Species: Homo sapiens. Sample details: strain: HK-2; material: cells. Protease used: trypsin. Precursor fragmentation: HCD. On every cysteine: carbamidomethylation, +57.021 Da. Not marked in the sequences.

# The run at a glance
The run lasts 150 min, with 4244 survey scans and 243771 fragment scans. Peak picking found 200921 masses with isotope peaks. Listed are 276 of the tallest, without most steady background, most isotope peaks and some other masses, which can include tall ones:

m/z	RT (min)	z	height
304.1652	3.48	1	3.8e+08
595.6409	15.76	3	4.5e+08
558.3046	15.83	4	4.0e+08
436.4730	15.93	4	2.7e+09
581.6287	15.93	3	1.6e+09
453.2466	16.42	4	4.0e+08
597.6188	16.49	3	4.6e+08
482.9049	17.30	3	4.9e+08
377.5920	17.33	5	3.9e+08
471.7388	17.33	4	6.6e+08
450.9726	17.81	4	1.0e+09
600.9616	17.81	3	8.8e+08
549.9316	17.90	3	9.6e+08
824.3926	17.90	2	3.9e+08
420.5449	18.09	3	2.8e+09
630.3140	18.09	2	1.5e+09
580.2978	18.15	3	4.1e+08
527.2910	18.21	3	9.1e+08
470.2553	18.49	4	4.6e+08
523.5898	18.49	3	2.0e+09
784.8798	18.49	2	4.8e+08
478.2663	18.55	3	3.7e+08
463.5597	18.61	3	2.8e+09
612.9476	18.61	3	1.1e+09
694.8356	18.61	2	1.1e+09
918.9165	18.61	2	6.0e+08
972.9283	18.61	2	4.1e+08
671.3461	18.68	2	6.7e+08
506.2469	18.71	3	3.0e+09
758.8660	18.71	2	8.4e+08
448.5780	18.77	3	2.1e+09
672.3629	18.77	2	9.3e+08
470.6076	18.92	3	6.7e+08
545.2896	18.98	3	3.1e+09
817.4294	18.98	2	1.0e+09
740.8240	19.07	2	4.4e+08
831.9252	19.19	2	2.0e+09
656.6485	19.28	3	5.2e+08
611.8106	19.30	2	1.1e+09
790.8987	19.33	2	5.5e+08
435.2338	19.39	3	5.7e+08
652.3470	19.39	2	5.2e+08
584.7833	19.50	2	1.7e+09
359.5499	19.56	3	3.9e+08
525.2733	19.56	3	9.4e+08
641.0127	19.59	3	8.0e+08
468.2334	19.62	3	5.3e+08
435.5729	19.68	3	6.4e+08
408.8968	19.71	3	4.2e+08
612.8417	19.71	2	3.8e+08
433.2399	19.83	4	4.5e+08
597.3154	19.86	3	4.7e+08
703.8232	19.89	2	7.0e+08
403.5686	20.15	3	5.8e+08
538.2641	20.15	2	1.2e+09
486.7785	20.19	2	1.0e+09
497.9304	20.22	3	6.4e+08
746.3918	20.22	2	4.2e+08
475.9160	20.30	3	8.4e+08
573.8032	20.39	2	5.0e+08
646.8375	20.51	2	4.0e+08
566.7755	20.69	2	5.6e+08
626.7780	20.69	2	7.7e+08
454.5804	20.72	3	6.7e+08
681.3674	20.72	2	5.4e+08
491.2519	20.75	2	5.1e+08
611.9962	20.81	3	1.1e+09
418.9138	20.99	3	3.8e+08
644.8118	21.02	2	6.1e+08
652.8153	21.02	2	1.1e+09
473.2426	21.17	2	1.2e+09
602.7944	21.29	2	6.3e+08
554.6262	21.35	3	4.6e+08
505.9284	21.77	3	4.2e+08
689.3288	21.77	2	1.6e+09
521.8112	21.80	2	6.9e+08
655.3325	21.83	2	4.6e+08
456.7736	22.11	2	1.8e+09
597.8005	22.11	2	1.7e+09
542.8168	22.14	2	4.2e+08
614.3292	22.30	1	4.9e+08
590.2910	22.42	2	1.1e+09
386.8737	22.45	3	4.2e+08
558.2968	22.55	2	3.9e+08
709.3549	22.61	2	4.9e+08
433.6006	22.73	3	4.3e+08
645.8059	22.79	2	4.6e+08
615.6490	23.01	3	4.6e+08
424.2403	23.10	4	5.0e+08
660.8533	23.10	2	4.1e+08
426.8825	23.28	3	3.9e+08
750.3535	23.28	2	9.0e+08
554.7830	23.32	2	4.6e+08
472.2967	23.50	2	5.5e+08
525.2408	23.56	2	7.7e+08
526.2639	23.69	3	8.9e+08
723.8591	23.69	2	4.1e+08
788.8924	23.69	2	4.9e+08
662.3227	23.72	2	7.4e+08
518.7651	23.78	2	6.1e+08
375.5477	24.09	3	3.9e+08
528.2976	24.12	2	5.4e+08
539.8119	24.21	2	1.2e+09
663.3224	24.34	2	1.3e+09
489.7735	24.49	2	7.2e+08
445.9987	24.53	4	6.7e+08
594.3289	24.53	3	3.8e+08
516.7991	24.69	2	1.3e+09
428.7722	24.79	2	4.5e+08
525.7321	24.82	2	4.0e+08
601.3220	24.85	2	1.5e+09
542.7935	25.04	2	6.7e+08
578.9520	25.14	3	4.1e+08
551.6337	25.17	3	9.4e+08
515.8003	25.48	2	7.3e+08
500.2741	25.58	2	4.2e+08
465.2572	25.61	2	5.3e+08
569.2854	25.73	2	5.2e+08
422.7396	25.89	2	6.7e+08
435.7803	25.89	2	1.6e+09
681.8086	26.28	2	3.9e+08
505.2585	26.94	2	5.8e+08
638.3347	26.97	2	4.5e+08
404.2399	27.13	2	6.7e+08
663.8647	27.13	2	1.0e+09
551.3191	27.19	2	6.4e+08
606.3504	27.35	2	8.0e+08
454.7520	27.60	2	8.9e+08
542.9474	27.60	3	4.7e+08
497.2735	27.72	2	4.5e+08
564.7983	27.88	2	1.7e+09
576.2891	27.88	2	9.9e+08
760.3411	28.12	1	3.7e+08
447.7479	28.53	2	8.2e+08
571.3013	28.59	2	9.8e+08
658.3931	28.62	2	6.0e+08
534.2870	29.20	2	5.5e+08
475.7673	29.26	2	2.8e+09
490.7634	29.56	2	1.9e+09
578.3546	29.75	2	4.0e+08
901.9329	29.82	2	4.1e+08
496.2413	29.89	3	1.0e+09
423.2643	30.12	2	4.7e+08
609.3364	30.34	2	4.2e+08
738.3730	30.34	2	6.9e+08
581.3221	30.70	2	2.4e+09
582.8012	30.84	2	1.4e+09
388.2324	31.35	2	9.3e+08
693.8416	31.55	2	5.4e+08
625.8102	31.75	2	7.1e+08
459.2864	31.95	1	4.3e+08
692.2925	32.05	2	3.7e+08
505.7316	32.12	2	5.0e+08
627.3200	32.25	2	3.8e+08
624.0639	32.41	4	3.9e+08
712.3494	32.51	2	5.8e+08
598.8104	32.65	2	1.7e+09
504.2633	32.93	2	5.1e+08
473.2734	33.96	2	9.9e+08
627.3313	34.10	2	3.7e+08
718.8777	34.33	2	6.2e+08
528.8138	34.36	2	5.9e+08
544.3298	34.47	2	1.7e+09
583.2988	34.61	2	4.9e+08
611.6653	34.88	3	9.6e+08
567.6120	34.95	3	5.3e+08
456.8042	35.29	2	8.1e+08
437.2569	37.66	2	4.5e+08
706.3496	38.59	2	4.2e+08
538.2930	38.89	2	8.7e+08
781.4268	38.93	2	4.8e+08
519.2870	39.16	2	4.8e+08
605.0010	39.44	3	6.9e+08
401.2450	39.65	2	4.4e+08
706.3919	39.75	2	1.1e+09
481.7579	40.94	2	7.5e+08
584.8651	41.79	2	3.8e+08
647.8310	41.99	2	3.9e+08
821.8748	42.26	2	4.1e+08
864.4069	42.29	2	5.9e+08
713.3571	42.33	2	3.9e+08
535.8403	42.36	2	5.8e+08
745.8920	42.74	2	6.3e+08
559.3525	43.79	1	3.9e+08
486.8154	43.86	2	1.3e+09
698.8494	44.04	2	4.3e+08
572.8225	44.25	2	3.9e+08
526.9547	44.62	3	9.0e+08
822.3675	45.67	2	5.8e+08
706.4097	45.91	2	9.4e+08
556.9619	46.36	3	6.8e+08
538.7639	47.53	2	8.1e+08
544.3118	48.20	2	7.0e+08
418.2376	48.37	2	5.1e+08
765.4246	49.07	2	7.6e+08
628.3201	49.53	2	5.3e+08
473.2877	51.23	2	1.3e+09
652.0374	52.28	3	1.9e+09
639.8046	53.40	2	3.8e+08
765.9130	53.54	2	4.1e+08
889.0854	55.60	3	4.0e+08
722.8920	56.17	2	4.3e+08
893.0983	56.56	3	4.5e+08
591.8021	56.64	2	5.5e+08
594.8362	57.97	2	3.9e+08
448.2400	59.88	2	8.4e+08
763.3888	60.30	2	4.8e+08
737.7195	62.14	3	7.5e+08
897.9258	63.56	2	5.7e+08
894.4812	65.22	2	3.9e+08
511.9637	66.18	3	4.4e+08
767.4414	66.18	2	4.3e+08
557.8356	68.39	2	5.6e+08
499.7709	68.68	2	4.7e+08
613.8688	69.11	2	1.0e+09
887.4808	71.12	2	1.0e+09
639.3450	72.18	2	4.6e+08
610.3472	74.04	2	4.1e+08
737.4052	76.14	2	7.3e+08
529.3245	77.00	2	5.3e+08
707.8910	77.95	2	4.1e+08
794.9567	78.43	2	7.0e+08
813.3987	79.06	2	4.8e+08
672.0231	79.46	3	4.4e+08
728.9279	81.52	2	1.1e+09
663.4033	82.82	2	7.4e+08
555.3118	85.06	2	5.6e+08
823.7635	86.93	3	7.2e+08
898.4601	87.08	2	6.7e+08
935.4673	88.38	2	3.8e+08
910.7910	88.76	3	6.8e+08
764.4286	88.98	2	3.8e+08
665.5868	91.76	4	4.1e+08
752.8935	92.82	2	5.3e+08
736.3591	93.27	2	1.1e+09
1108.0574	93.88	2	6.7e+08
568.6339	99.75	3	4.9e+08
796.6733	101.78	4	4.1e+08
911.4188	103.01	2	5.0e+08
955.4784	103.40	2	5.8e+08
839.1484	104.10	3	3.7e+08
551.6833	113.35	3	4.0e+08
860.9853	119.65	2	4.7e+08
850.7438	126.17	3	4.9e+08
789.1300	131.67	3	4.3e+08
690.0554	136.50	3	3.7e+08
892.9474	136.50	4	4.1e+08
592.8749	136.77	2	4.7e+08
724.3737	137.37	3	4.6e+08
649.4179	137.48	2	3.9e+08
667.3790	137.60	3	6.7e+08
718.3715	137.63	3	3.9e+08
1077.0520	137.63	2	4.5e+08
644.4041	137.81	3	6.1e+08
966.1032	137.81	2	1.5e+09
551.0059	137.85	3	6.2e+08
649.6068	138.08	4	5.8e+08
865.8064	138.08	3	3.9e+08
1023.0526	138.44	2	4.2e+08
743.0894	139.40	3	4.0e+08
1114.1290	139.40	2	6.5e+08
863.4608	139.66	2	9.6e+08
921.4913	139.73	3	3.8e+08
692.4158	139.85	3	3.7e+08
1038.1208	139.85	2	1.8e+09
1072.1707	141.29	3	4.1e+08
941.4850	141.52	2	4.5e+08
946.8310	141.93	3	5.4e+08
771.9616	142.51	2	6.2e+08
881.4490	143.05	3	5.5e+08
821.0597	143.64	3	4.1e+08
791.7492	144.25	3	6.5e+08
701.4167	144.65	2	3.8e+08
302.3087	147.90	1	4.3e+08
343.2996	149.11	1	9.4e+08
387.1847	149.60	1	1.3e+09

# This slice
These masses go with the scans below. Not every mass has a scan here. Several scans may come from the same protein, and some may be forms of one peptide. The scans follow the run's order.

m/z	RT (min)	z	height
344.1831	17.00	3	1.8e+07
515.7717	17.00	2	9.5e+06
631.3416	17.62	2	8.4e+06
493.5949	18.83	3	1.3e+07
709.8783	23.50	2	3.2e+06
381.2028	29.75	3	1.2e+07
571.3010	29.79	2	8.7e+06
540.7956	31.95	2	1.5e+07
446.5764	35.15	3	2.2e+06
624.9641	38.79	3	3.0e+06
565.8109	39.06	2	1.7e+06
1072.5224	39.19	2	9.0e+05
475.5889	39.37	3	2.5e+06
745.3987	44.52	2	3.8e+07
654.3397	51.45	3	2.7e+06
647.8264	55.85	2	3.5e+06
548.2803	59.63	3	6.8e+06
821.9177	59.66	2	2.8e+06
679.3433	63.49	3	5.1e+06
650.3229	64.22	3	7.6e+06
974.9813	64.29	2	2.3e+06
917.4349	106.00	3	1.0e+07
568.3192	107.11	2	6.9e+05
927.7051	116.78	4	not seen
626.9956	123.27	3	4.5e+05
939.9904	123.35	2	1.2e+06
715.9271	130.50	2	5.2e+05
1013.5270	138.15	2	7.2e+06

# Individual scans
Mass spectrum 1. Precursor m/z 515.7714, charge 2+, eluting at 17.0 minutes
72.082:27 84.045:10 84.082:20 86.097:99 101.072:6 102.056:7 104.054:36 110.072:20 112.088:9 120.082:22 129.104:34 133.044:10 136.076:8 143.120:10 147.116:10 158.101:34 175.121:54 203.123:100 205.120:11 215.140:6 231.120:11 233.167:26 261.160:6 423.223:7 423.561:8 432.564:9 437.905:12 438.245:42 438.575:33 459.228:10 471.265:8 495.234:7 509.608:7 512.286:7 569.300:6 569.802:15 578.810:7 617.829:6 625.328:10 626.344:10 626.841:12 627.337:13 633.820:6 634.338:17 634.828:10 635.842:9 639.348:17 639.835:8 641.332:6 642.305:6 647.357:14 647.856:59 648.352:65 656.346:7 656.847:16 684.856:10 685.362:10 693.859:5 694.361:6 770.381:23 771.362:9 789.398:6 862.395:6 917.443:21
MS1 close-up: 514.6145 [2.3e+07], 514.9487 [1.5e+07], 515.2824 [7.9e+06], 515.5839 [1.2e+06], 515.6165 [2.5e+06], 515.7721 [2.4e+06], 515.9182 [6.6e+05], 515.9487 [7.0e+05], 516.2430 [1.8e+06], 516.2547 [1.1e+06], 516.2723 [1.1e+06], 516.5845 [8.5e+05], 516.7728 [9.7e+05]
Ion assignments: y1 at 147.116, y8 at 917.443, y8++ at 459.228, b2 at 261.160, b6 at 641.332, b7 at 770.381, y1-H2O at 129.104, a2 at 233.167, imm E-H2O at 84.045, imm K-NH3 at 84.082, imm L/I at 86.097, imm E at 102.056, imm F at 120.082
Candidates, best first:
#1 LFAPDPENK | fairly high, 90%
From: Intermembrane lipid transfer protein VPS13B (VPS13B, Q7Z7G8)

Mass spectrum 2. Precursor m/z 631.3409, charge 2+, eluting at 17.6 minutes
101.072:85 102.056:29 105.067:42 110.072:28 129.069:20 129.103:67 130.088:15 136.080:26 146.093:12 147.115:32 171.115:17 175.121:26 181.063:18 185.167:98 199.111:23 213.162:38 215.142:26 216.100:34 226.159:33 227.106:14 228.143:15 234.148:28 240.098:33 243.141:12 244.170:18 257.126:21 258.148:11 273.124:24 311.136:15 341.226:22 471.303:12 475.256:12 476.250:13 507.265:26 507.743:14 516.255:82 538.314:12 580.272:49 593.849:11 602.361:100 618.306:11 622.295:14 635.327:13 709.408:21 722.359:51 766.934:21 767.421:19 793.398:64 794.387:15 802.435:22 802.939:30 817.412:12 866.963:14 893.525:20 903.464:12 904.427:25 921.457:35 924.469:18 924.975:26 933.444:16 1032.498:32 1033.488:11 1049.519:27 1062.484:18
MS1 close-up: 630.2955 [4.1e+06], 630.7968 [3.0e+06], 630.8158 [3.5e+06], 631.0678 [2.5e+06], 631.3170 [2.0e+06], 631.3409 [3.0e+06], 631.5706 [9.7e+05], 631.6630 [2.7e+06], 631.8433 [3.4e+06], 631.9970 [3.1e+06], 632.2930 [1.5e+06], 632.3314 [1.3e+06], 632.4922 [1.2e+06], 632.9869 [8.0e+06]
Ion assignments: y1 at 147.115, y2 at 234.148, y4 at 507.265, y5 at 635.327, y6 at 722.359, y7 at 793.398, y8 at 921.457, y9 at 1049.519, b2 at 213.162, b3 at 341.226, y1-H2O at 129.103, y1-NH3 at 130.088, y8-NH3 at 904.427, y9-NH3 at 1032.498, y9-H2O++ at 516.255, a2 at 185.167, imm Q at 101.072
Candidates, best first:
#1 LVQQASQCLSK | high, 99%
From: Heterogeneous nuclear ribonucleoprotein U-like protein 2 (HNRNPUL2, Q1KMD3)

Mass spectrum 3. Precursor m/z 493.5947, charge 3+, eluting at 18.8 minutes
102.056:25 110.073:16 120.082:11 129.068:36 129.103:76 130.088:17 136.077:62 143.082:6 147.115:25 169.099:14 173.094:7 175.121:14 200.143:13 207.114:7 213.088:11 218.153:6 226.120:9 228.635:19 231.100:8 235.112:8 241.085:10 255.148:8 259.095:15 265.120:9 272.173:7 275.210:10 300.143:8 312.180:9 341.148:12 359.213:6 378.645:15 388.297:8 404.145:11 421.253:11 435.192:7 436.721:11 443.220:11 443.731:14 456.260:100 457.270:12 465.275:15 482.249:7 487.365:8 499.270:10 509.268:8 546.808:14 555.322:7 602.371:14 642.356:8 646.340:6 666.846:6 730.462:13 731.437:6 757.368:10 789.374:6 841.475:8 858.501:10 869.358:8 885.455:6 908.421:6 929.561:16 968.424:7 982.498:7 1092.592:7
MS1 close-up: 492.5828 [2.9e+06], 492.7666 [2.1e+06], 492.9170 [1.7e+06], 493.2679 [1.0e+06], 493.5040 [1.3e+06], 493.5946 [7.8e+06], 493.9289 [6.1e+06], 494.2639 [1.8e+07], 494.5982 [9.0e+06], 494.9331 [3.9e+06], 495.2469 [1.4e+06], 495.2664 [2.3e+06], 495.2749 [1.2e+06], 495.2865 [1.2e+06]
Ion assignments: y1 at 147.115, y2 at 275.210, y3 at 388.297, y4 at 487.365, y6 at 730.462, y7 at 858.501, y8 at 929.561, y8++ at 465.275, y9 at 1092.592, y9++ at 546.808, b2 at 129.068, y1-H2O at 129.103, y1-NH3 at 130.088, y7-NH3 at 841.475, y7-NH3++ at 421.253, y8-H2O++ at 456.260, y11-H2O++ at 666.846, imm E at 102.056, imm Y at 136.077
Candidates, best first:
#1 GAEEYAQQDVLKK | high, 99%
From: 2',3'-cyclic-nucleotide 3'-phosphodiesterase (CNP, P09543)

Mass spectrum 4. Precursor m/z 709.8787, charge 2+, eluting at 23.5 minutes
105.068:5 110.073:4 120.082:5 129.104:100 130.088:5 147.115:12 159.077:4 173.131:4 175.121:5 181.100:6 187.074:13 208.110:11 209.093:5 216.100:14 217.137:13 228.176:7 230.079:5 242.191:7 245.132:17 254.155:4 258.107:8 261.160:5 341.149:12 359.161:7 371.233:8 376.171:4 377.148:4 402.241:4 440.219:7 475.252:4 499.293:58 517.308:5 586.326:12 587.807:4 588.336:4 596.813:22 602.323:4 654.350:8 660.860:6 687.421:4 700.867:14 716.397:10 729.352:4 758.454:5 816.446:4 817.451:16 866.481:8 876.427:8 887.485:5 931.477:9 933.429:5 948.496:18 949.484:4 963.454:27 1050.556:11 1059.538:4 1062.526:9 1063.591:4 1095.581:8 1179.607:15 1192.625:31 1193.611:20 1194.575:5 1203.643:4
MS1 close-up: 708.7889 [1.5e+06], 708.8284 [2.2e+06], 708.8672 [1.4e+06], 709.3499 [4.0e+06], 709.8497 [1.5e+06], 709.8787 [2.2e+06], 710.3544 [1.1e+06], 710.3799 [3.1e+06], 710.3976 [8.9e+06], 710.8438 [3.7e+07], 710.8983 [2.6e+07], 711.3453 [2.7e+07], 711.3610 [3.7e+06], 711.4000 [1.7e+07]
Ion assignments: y1 at 175.121, y7 at 866.481, y10 at 1193.611, b2-H2O at 208.110, b2-NH3 at 209.093, parent-H2O++ at 700.867
Candidates, best first:
#1 QPPTESQVTYLR | low, 40%
From: Probable ATP-dependent RNA helicase DHX37 (DHX37, Q8IY37), if the peptide is right

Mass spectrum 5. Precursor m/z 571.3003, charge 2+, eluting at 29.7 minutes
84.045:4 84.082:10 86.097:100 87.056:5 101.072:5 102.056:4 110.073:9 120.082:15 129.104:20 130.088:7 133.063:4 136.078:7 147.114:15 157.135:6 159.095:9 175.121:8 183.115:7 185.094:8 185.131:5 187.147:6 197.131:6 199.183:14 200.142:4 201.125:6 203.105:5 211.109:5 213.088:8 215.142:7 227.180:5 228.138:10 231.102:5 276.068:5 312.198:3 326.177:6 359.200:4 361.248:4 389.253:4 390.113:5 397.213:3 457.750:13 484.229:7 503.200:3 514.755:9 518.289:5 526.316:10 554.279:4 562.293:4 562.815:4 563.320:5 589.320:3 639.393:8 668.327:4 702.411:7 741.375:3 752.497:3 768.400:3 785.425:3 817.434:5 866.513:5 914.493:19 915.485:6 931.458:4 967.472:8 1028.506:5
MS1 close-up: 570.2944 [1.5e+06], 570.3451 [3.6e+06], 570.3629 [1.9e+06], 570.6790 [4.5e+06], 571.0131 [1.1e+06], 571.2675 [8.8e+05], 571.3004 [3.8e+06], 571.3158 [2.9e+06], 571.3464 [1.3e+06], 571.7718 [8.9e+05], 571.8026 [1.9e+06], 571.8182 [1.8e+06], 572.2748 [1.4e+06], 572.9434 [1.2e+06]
Ion assignments: y1 at 175.121, y3 at 389.253, y4 at 526.316, y5 at 639.393, y6 at 752.497, y7 at 866.513, b2 at 276.068, b3 at 390.113, b4 at 503.200, b8 at 967.472, b8++ at 484.229, parent-H2O++ at 562.293, imm L/I at 86.097, imm N at 87.056, imm H at 110.073
Candidates, best first:
#1 DCNLLHTLR | high, 98%
From: U4/U6 small nuclear ribonucleoprotein Prp4 (PRPF4, O43172)

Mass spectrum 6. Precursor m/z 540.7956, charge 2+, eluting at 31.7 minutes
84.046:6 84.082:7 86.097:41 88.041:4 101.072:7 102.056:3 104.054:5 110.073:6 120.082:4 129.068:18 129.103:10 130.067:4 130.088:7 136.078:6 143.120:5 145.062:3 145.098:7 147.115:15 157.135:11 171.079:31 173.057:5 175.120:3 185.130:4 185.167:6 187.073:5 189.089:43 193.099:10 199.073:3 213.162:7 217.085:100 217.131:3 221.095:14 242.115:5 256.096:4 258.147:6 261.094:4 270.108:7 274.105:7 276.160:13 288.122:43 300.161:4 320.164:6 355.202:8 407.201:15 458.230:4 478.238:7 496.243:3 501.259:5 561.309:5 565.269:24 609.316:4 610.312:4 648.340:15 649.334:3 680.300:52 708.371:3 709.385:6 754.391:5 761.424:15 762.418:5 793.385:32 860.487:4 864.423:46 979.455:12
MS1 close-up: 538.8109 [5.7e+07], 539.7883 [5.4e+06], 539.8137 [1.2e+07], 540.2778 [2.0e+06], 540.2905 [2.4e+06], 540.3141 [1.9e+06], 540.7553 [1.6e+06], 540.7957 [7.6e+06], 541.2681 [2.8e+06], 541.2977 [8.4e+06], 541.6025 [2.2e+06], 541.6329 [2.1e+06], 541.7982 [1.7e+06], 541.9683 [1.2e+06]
Ion assignments: y1 at 175.120, y5 at 561.309, y6 at 648.340, y7 at 761.424, y8 at 860.487, b2 at 221.095, b3 at 320.164, a2 at 193.099, imm E-H2O at 84.046, imm L/I at 86.097, imm E at 102.056, imm Y at 136.078
Candidates, best first:
#1 GYVLSSIEGR | medium, 70%
From: Mitotic checkpoint protein BUB3 (BUB3, O43684), if the peptide is right

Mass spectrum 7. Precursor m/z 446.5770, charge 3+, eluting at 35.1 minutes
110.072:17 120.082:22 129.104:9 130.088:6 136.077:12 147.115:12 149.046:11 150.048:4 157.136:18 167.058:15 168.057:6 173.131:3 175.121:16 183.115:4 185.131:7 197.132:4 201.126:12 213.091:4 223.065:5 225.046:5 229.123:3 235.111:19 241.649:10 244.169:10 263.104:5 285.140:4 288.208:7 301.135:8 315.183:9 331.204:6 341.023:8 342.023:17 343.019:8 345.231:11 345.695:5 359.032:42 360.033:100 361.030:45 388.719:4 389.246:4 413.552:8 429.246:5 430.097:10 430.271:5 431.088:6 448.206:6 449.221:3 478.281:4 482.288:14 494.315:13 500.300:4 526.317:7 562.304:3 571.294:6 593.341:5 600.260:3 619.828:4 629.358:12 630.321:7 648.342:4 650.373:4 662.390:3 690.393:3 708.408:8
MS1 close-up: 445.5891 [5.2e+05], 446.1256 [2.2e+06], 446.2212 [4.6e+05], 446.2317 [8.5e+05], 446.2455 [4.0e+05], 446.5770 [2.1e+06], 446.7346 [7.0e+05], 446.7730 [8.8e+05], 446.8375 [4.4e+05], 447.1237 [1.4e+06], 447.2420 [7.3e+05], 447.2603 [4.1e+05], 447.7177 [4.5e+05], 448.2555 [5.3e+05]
Ion assignments: y1 at 175.121, y2 at 288.208, y4 at 526.317, y9++ at 571.294, y10++ at 619.828, y10+++ at 413.552, b2 at 197.132, imm H at 110.072
Candidates, best first:
#1 VPDCNLLHTLR | medium, 65%
From: U4/U6 small nuclear ribonucleoprotein Prp4 (PRPF4, O43172), if the peptide is right

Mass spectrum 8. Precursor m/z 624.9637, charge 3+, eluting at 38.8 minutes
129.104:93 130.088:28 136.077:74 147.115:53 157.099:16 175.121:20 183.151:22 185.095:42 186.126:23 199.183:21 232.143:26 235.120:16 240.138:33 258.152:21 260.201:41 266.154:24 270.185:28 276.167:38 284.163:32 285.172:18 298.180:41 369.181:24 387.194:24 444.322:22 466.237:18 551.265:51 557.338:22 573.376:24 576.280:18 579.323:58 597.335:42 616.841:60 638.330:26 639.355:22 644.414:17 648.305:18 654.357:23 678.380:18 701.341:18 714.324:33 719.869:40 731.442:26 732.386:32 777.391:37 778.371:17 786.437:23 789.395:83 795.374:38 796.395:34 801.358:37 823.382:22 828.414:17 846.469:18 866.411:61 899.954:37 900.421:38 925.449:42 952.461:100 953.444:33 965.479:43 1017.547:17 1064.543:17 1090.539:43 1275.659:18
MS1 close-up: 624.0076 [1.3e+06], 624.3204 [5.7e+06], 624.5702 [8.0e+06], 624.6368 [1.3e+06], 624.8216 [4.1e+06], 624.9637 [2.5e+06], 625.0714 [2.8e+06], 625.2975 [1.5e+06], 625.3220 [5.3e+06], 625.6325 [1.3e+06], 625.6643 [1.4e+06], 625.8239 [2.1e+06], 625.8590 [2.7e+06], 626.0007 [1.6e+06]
Ion assignments: y1 at 175.121, y2 at 232.143, y5 at 551.265, y6 at 714.324, y7 at 801.358, b7 at 796.395, b8 at 925.449, imm Y at 136.077
Candidates, best first:
#1 RPQLGEDEFSYGFDGR | fairly high, 90%
From: Heterogeneous nuclear ribonucleoprotein U-like protein 2 (HNRNPUL2, Q1KMD3)

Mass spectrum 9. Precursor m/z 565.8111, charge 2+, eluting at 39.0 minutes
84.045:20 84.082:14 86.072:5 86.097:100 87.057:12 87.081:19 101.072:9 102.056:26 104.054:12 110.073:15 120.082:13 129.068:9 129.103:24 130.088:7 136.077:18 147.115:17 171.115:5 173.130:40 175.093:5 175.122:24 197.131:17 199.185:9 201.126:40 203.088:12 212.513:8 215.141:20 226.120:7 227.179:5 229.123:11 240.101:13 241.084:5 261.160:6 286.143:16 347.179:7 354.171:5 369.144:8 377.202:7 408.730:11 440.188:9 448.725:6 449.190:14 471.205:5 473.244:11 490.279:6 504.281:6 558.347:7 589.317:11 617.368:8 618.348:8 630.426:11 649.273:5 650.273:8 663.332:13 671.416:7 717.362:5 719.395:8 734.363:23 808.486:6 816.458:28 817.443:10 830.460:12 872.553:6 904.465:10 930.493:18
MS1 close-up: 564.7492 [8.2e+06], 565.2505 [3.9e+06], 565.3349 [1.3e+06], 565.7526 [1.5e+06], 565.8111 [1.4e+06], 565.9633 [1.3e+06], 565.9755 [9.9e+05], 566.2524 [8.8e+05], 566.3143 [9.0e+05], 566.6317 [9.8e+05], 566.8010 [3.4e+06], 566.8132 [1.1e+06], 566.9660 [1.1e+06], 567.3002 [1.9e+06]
Ion assignments: y1 at 175.122, y3 at 377.202, y5 at 618.348, y6 at 719.395, y7 at 816.458, y7++ at 408.730, y8 at 930.493, b2 at 201.126, a2 at 173.130, imm Q-NH3 at 84.045, imm L/I at 86.097, imm N at 87.057, imm Q at 101.072, imm M at 104.054
Candidates, best first:
#1 SINPTQLMAR | high, 99%
From: STARD3 N-terminal-like protein (STARD3NL, O95772)

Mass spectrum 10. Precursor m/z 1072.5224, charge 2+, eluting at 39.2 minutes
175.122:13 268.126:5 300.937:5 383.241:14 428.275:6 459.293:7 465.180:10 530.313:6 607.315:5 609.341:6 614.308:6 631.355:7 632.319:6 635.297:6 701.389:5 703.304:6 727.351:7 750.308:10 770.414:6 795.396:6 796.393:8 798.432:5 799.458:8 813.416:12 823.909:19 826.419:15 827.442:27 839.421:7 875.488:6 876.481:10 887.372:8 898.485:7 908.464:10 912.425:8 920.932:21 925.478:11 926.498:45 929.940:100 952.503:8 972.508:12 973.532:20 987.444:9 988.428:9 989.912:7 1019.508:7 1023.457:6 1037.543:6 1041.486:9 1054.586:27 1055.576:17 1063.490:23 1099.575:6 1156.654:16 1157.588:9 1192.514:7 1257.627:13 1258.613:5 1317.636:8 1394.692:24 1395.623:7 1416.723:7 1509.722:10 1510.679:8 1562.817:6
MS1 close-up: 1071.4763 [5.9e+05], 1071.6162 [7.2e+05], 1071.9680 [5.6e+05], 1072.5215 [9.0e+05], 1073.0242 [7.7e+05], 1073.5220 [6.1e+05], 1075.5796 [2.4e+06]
Ion assignments: y1 at 175.122, y5 at 609.341, y7 at 839.421, y8 at 952.503, y9 at 1099.575, y11 at 1257.627, y12 at 1394.692, y13 at 1509.722, y14++ at 823.909, y16++ at 929.940, y17++ at 987.444, b7 at 750.308, b8 at 887.372, b9 at 988.428, b11 at 1192.514, y16-H2O++ at 920.932, b3-H2O at 268.126, parent-H2O++ at 1063.490
Candidates, best first:
#1 VADPDHDHTGFLTEYVATR | high, 99%
From: Mitogen-activated protein kinase 1 (MAPK1, P28482)

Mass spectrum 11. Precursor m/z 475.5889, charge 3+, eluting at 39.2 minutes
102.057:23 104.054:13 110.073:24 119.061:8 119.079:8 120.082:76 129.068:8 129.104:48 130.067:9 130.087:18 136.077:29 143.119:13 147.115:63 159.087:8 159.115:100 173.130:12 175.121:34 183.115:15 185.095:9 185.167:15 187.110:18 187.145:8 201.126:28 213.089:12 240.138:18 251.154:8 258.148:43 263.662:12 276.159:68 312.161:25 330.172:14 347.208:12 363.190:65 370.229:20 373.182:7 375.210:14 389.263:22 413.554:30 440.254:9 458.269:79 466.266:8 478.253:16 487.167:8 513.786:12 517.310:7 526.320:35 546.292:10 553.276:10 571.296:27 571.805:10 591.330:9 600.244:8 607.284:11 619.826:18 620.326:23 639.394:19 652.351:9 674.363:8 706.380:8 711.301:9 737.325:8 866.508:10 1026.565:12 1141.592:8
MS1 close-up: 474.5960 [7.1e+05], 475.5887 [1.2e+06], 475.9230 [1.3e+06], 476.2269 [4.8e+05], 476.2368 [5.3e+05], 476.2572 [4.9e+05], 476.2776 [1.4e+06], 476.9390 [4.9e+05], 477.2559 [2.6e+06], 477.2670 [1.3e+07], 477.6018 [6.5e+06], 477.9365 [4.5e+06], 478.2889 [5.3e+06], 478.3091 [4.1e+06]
Compared with scan 5, the neutral mass is about 283.16 Da heavier. Shared peaks include that scan's y1, y4 and y5.
Ion assignments: y1 at 175.121, y4 at 526.320, y4++ at 263.662, y5 at 639.394, y8 at 1026.565, y8++ at 513.786, y9 at 1141.592, y9++ at 571.296, y10++ at 619.826, y10+++ at 413.554, b2 at 187.110, a2 at 159.115, internal VPD at 312.161, internal PDCN at 487.167, imm H at 110.073, y10++ iso1 at 620.326
Candidates, best first:
#1 SVPDCNLLHTLR | high, 99%
From: U4/U6 small nuclear ribonucleoprotein Prp4 (PRPF4, O43172)

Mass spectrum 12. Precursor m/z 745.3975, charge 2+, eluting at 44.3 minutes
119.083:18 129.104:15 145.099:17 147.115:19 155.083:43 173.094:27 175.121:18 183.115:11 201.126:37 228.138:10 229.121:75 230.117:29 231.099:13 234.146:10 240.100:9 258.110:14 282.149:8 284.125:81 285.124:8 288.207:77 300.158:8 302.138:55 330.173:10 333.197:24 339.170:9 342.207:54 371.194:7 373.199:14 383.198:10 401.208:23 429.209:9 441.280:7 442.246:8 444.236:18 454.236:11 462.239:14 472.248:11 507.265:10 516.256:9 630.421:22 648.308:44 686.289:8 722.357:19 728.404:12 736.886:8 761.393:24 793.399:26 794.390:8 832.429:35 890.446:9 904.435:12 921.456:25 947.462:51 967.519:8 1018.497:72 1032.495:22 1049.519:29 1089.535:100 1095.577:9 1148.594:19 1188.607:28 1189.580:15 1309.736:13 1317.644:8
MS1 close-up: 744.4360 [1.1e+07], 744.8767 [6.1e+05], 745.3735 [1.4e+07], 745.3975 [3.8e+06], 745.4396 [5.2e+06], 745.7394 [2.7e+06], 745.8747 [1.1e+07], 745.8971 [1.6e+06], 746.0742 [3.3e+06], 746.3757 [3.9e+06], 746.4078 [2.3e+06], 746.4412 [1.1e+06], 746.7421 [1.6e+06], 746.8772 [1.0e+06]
Against scan 2, this peptide measures about 228.11 Da heavier. Recurring here: scan 2's y1, y2, y4, y6, y7, y8 and y9. Moved by the same mass: scan 2's b2 to 441.280 (b4 here).
Ion assignments: y1 at 147.115, y2 at 234.146, y4 at 507.265, y6 at 722.357, y7 at 793.399, y8 at 921.456, y9 at 1049.519, y10 at 1148.594, b2 at 229.121, b3 at 342.207, b4 at 441.280, y1-H2O at 129.104, y8-NH3 at 904.435, y9-NH3 at 1032.495, y9-H2O++ at 516.256, a2 at 201.126, parent-NH3++ at 736.886
Candidates, best first:
#1 DLLVQQASQCLSK | high, 99%
From: Heterogeneous nuclear ribonucleoprotein U-like protein 2 (HNRNPUL2, Q1KMD3)

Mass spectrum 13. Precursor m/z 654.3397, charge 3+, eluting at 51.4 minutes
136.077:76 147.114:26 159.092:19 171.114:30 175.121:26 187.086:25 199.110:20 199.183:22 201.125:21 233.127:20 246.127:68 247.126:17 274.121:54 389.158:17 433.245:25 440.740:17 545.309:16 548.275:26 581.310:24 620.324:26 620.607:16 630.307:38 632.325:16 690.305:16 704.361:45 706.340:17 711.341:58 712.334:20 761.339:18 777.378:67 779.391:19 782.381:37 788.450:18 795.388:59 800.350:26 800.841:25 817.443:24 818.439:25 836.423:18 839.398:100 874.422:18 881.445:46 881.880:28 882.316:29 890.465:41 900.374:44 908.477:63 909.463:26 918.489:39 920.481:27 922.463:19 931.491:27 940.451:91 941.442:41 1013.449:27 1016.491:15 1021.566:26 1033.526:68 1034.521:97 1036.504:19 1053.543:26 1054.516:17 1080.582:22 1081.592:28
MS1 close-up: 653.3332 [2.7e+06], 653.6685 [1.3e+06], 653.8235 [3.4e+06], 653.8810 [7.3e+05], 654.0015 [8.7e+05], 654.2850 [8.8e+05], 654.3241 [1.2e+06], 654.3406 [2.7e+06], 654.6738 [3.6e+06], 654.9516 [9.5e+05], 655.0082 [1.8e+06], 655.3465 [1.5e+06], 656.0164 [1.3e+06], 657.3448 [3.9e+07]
Ion assignments: y1 at 147.114, y4 at 433.245, y5 at 548.275, y6 at 711.341, y7 at 782.381, y8 at 839.398, y9 at 940.451, y10 at 1053.543, b7 at 795.388, b8 at 908.477, b9 at 1021.566, y2-NH3 at 201.125, y10-NH3 at 1036.504, b6-H2O at 630.307, b7-H2O at 777.378, b8-H2O at 890.465, b11-H2O++ at 581.310, a2 at 199.110, imm Y at 136.077
Candidates, best first:
#1 EPIHGNFLLTGAYDNTAK | high, 99%
From: U4/U6 small nuclear ribonucleoprotein Prp4 (PRPF4, O43172)

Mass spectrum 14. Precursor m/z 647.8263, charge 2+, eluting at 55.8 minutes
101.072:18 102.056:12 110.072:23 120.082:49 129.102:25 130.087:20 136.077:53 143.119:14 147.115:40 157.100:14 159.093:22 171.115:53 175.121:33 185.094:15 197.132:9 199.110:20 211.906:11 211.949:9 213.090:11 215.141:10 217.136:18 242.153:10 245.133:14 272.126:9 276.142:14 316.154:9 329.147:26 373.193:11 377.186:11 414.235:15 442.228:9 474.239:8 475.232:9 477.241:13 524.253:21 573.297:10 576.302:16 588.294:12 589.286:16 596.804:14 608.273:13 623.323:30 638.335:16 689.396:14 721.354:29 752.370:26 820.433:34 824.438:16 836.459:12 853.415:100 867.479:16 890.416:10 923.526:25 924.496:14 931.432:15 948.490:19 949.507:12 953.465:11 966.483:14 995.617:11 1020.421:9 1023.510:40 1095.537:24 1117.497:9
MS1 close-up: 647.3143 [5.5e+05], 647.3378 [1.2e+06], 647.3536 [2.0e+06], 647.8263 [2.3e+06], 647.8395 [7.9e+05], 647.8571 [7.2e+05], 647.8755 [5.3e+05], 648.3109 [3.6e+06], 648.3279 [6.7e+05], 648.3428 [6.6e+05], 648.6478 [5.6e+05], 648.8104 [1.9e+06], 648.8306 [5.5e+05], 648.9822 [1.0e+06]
Ion assignments: y1 at 175.121, y3 at 377.186, y4 at 524.253, y5 at 623.323, y6 at 752.370, y7 at 853.415, y8 at 966.483, y9 at 1023.510, b3 at 272.126, b4 at 329.147, b5 at 442.228, y8-H2O at 948.490, y8-NH3++ at 475.232, a5 at 414.235, internal TEVF at 477.241, imm E at 102.056, imm F at 120.082
Candidates, best first:
#1 GDVGITEVFSDR | high, 99%
From: Alpha-1-antiproteinase (SERPINA1, P34955, Bos taurus), a common contaminant

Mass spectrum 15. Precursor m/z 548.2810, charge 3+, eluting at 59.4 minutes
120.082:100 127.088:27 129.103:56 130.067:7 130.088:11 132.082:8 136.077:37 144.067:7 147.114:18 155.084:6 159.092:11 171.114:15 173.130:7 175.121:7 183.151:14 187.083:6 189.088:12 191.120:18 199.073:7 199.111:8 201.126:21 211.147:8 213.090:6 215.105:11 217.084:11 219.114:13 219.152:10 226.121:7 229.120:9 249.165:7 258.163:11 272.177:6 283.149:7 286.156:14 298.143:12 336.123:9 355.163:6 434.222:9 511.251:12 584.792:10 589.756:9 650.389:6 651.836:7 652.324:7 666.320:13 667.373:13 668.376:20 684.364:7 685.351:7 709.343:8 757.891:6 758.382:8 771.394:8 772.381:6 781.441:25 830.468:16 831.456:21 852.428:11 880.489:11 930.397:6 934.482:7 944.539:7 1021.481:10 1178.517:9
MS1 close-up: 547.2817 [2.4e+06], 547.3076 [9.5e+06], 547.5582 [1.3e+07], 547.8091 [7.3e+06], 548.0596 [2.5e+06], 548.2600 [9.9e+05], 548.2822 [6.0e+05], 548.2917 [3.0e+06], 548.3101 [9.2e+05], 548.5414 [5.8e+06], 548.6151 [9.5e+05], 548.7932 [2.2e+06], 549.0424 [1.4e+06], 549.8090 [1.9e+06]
Ion assignments: y1 at 175.121, y3 at 434.222, y5 at 684.364, y6 at 771.394, y7 at 934.482, y8 at 1021.481, y8++ at 511.251, y9++ at 584.792, y10++ at 666.320, b2 at 199.111, b6 at 709.343, a2 at 171.114, imm F at 120.082, imm Y at 136.077
Candidates, best first:
#1 TPLYFSYSHLVCR | fairly high, 95%
From: Prolyl 3-hydroxylase 1 (P3H1, Q32P28)

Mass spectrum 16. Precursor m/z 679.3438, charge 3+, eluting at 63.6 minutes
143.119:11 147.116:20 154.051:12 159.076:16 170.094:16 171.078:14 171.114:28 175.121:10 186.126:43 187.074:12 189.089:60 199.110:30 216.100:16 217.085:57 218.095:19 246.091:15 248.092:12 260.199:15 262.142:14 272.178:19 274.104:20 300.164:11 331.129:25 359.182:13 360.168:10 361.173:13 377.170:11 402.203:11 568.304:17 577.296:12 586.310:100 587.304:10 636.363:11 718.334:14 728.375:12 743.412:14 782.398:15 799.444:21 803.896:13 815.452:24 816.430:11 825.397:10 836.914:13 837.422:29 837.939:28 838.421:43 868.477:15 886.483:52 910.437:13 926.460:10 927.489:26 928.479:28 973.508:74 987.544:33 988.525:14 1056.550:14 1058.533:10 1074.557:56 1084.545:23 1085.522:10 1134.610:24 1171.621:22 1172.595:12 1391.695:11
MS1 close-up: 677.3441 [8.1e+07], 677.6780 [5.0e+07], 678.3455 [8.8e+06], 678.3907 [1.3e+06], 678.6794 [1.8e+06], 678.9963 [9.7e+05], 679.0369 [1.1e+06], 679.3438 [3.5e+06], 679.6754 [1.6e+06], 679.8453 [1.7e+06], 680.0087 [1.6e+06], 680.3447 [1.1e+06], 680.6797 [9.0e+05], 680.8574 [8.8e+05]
Ion assignments: y1 at 147.116, y2 at 260.199, y7 at 815.452, y8 at 886.483, y9 at 987.544, y10 at 1134.610, y12 at 1391.695, y14++ at 803.896, y16++ at 910.437, b2 at 217.085, b3 at 331.129, y8-H2O at 868.477, a2 at 189.089
Candidates, best first:
#1 SENVSQEQFTASMSHLLK | fairly high, 90%
From: MTOR-associated protein MEAK7 (MEAK7, Q6P9B6)

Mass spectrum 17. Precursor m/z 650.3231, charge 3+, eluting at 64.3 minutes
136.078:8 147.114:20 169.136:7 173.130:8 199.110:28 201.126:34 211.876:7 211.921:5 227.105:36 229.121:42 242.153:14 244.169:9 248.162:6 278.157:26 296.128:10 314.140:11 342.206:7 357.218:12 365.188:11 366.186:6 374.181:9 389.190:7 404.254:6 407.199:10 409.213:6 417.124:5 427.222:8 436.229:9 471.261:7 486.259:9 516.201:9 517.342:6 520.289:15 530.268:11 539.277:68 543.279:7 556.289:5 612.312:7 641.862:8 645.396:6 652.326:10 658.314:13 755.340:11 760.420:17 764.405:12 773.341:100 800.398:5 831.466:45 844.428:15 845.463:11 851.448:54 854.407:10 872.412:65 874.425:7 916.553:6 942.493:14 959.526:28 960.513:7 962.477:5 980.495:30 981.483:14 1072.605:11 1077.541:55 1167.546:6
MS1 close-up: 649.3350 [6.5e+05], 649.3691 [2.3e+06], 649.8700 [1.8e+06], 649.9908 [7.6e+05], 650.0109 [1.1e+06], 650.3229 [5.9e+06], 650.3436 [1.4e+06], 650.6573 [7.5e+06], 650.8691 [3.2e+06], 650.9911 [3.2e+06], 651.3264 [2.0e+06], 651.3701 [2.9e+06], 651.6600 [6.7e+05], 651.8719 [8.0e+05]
Ion assignments: y1 at 147.114, y2 at 278.157, y3 at 407.199, y4 at 520.289, y6 at 764.405, y7 at 851.448, y8 at 980.495, y9 at 1077.541, y9++ at 539.277, b3 at 357.218, b4 at 486.259, b5 at 543.279, b6 at 658.314, b7 at 773.341, b8 at 872.412, y3-H2O at 389.190, y8-H2O at 962.477, y9-H2O++ at 530.268, b7-H2O at 755.340, b8-H2O at 854.407, b11-H2O at 1167.546, internal SI-CO at 173.130, internal PE-CO at 199.110, internal SI at 201.126, internal PE at 227.105, internal PES-H2O at 296.128, internal PES at 314.140, internal MLE at 374.181, internal PESI at 427.222
Candidates, best first:
#1 KEVEGDDVPESIMLEMK | high, 99%
From: Heterogeneous nuclear ribonucleoprotein U-like protein 2 (HNRNPUL2, Q1KMD3)
Probably co-isolated: DLLQADQLGSLK (2+, m/z 650.87): b2 at 229.121, b3 at 342.206, y4 at 404.254, y5 at 517.342, y8 at 831.466, y9 at 959.526

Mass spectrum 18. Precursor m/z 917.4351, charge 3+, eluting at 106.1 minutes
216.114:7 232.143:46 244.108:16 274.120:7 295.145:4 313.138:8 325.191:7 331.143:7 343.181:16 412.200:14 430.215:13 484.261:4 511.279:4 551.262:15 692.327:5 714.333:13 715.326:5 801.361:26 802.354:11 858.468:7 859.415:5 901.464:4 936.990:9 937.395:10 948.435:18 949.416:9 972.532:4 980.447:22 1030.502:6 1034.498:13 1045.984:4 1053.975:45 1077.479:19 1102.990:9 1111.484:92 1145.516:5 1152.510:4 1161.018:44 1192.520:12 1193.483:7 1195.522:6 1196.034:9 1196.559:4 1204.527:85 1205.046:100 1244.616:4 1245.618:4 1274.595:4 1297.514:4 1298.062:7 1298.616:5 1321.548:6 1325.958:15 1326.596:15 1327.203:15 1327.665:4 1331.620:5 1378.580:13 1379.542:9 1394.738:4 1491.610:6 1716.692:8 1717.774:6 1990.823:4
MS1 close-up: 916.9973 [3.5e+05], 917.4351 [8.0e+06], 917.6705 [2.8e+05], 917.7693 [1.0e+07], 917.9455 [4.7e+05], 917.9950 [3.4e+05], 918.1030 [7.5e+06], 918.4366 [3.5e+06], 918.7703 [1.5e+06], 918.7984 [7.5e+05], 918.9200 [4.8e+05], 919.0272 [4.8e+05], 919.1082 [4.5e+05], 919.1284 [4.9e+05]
Against scan 8, this peptide measures about 877.41 Da heavier. The peaks in common include that scan's y2, y5, y6 and y7.
Ion assignments: y2 at 232.143, y5 at 551.262, y6 at 714.333, y7 at 801.361, y8 at 948.435, y9 at 1077.479, y10 at 1192.520, y11 at 1321.548, y12 at 1378.580, y13 at 1491.610, y17++ at 980.447, y18++ at 1053.975, y19++ at 1111.484, y20++ at 1161.018, y21++ at 1204.527, b3 at 343.181, b4 at 430.215, b9 at 1034.498, y19-NH3++ at 1102.990, y20-NH3++ at 1152.510, y21-H2O++ at 1195.522, y21-NH3++ at 1196.034, b4-H2O at 412.200, b5-H2O at 511.279, internal GW-CO at 216.114, internal GW at 244.108, internal WS at 274.120, internal GWS at 331.143
Candidates, best first:
#1 VGWSVDFSRPQLGEDEFSYGFDGR | high, 99%
From: Heterogeneous nuclear ribonucleoprotein U-like protein 2 (HNRNPUL2, Q1KMD3)

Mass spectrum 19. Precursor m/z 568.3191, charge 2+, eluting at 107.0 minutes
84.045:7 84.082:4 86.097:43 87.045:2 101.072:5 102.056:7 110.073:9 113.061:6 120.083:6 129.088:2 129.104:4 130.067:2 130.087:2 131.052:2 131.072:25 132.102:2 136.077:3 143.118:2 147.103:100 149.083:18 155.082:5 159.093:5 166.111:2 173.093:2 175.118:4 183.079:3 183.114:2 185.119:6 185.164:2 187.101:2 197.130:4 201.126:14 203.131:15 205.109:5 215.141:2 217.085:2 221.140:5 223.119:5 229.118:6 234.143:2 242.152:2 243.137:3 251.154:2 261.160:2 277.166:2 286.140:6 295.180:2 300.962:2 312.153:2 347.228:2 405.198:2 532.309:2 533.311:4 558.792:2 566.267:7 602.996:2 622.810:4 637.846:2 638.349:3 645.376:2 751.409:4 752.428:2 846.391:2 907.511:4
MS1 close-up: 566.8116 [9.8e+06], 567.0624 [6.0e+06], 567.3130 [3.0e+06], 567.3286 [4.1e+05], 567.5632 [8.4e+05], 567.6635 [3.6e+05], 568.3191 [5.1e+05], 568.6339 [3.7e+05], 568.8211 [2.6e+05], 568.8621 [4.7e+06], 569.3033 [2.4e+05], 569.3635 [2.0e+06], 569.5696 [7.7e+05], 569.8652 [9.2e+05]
Ion assignments: y2 at 234.143, y3 at 347.228, y4 at 533.311, y6 at 751.409, y8 at 907.511, b2 at 229.118, b3 at 286.140, y1-NH3 at 130.087, a2 at 201.126, imm K-NH3 at 84.082, imm L/I at 86.097, imm F at 120.083, imm W at 159.093
Candidates, best first:
#1 DLGVAFWISK | medium, 75%
From: Heterogeneous nuclear ribonucleoprotein U-like protein 2 (HNRNPUL2, Q1KMD3), if the peptide is right

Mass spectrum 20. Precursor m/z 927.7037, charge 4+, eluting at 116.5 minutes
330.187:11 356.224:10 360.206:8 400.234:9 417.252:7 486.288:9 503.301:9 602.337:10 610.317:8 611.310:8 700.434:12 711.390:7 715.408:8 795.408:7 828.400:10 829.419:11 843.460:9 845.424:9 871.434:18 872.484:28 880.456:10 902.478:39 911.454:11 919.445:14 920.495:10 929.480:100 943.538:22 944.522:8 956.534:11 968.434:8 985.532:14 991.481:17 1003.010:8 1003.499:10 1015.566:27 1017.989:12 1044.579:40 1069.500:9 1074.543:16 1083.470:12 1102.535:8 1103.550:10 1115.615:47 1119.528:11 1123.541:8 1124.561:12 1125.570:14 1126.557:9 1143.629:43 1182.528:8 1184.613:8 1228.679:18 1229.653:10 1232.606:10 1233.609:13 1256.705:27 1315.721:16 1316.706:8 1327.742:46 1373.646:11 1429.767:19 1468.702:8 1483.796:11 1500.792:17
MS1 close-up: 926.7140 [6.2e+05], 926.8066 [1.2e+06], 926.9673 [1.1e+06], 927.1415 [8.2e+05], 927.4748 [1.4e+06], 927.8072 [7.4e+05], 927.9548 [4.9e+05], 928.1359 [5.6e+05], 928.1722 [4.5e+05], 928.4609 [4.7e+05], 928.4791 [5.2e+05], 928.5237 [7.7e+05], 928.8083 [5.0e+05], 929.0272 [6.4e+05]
Ion assignments: no assignments
Candidates, best first: unassigned

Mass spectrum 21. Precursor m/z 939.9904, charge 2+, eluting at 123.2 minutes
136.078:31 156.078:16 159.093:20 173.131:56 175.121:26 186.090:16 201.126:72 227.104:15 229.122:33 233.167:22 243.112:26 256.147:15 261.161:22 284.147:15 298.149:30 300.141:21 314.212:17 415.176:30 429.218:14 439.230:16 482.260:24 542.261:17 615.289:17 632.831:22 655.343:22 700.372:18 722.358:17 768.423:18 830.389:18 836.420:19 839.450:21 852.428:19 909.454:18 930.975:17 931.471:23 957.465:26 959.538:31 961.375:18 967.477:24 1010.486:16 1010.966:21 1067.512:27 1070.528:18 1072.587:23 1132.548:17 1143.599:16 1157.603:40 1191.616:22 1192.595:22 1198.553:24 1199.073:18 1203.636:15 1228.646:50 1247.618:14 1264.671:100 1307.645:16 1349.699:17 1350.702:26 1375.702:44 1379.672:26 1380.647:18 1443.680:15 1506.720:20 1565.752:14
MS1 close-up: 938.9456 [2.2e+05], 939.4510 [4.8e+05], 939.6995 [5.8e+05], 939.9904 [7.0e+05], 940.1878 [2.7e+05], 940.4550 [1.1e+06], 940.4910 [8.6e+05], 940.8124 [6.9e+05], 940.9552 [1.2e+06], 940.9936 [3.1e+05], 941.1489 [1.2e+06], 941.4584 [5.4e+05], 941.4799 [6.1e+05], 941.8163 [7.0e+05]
Ion assignments: y1 at 156.078, y5 at 542.261, y6 at 655.343, y7 at 768.423, y8 at 839.450, y12 at 1264.671, y12++ at 632.831, y13 at 1379.672, y15 at 1565.752, b2 at 201.126, b3 at 314.212, b6 at 615.289, y12-NH3 at 1247.618, b5-H2O at 482.260, a2 at 173.131, parent-H2O++ at 930.975, parent-NH3++ at 931.471
Candidates, best first:
#1 SILDADPEAQALLEISGH | high, 99%
From: MTOR-associated protein MEAK7 (MEAK7, Q6P9B6)

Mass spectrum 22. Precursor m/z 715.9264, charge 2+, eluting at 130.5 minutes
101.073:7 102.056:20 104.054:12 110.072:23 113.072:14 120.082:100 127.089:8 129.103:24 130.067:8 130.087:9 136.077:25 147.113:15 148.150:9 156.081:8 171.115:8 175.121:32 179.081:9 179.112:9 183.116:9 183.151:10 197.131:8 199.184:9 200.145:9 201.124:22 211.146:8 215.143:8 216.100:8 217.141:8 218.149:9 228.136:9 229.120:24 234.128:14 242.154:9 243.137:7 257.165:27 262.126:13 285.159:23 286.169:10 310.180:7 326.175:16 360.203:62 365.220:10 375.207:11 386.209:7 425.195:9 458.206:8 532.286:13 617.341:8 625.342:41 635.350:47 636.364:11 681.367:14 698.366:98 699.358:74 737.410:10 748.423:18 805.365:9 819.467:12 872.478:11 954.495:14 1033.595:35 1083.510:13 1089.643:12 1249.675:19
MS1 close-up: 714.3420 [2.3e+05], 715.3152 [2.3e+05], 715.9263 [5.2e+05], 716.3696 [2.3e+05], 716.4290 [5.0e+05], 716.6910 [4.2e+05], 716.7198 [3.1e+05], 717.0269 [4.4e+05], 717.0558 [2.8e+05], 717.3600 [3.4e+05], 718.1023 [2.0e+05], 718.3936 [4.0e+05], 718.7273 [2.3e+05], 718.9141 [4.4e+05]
Ion assignments: y1 at 147.113, y2 at 310.180, y3 at 425.195, y5 at 635.350, y6 at 748.423, y7 at 819.467, y9 at 1033.595, b4 at 285.159, y1-H2O at 129.103, y1-NH3 at 130.087, y5-H2O at 617.341, imm Y at 136.077
Candidates, best first:
#1 GGGLITLALPLDYK | high, 99%
From: Cadherin EGF LAG seven-pass G-type receptor 1 (CELSR1, Q9NYQ6)

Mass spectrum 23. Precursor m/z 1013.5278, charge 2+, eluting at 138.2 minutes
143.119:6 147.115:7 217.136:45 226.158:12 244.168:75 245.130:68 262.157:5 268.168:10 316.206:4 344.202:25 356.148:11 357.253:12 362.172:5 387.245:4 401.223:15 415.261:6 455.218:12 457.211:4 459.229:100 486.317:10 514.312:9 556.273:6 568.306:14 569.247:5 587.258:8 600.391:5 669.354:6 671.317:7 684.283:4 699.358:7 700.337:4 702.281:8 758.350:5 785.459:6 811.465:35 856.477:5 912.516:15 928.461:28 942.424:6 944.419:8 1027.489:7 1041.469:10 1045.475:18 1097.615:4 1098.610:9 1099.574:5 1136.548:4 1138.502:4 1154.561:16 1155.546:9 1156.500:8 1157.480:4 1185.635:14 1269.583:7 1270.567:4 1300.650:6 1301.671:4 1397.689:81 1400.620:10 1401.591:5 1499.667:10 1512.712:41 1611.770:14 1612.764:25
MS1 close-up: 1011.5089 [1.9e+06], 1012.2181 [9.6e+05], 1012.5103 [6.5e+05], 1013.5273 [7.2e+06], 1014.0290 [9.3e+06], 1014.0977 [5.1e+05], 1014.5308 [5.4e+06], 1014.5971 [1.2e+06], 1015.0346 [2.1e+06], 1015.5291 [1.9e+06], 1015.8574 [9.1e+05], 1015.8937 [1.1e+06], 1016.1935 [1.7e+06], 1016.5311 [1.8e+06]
Ion assignments: y1 at 147.115, y2 at 244.168, y3 at 357.253, y7 at 811.465, y8 at 912.516, y9 at 1098.610, y10 at 1185.635, y11 at 1300.650, y12 at 1397.689, y12++ at 699.358, y13 at 1512.712, y14 at 1611.770, y16++ at 928.461, b3 at 268.168, b5 at 514.312, y2-H2O at 226.158, a2 at 143.119, internal PFV at 344.202, internal PEE at 356.148, internal FVD at 362.172, internal PEEV at 455.218, internal PFVD at 459.229, internal PEEVI at 568.306, y14 iso1 at 1612.764
Candidates, best first:
#1 GIPFVDPDSWTPEEVIPK | high, 99%
From: Prolyl 3-hydroxylase 1 (P3H1, Q32P28)

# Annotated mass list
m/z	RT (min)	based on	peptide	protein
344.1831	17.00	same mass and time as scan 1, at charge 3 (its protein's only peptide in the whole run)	LFAPDPENK	VPS13B (rests on one peptide)
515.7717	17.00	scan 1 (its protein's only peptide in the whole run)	LFAPDPENK	VPS13B (rests on one peptide)
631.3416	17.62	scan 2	LVQQASQCLSK	HNRNPUL2
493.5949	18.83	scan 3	GAEEYAQQDVLKK	CNP
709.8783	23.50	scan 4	QPPTESQVTYLR (only a guess)	DHX37, if the peptide is right
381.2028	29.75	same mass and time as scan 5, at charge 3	DCNLLHTLR	PRPF4
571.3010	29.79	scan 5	DCNLLHTLR	PRPF4
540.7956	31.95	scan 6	GYVLSSIEGR (uncertain)	BUB3, if the peptide is right
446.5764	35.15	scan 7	VPDCNLLHTLR (uncertain)	PRPF4, if the peptide is right
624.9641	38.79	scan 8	RPQLGEDEFSYGFDGR	HNRNPUL2
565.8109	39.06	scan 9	SINPTQLMAR	STARD3NL
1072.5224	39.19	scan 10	VADPDHDHTGFLTEYVATR	MAPK1
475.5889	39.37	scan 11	SVPDCNLLHTLR	PRPF4
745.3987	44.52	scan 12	DLLVQQASQCLSK	HNRNPUL2
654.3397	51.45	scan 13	EPIHGNFLLTGAYDNTAK	PRPF4
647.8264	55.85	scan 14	GDVGITEVFSDR	SERPINA1 of Bos taurus, a contaminant
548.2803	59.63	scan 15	TPLYFSYSHLVCR	P3H1
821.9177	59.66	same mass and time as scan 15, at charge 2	TPLYFSYSHLVCR	P3H1
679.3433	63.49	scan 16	SENVSQEQFTASMSHLLK	MEAK7
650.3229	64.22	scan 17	KEVEGDDVPESIMLEMK	HNRNPUL2
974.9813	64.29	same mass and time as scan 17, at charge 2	KEVEGDDVPESIMLEMK	HNRNPUL2
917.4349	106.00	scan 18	VGWSVDFSRPQLGEDEFSYGFDGR	HNRNPUL2
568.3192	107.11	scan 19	DLGVAFWISK (uncertain)	HNRNPUL2, if the peptide is right
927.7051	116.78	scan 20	unlabelled	-
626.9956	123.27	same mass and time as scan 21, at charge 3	SILDADPEAQALLEISGH	MEAK7
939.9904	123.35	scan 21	SILDADPEAQALLEISGH	MEAK7
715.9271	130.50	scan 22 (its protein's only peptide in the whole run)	GGGLITLALPLDYK	CELSR1 (rests on one peptide)
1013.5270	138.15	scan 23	GIPFVDPDSWTPEEVIPK	P3H1

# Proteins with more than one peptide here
- Scans 2, 8, 12, 17 and 18: 5 peptides of Heterogeneous nuclear ribonucleoprotein U-like protein 2 (HNRNPUL2, Q1KMD3). These scans cover residues 316-339, 509-521 and 577-593 of its 747 residues. Scan 19 may belong here too.
- Scans 5, 11 and 13: 3 peptides of U4/U6 small nuclear ribonucleoprotein Prp4 (PRPF4, O43172). These scans cover residues 259-270 and 458-475 of its 522 residues. Scan 7 may belong here too.
- Scans 15 and 23: 2 peptides of Prolyl 3-hydroxylase 1 (P3H1, Q32P28). These scans cover residues 384-401 and 557-569 of its 736 residues.
- Scans 16 and 21: 2 peptides of MTOR-associated protein MEAK7 (MEAK7, Q6P9B6). These scans cover residues 83-100 and 425-442 of its 456 residues.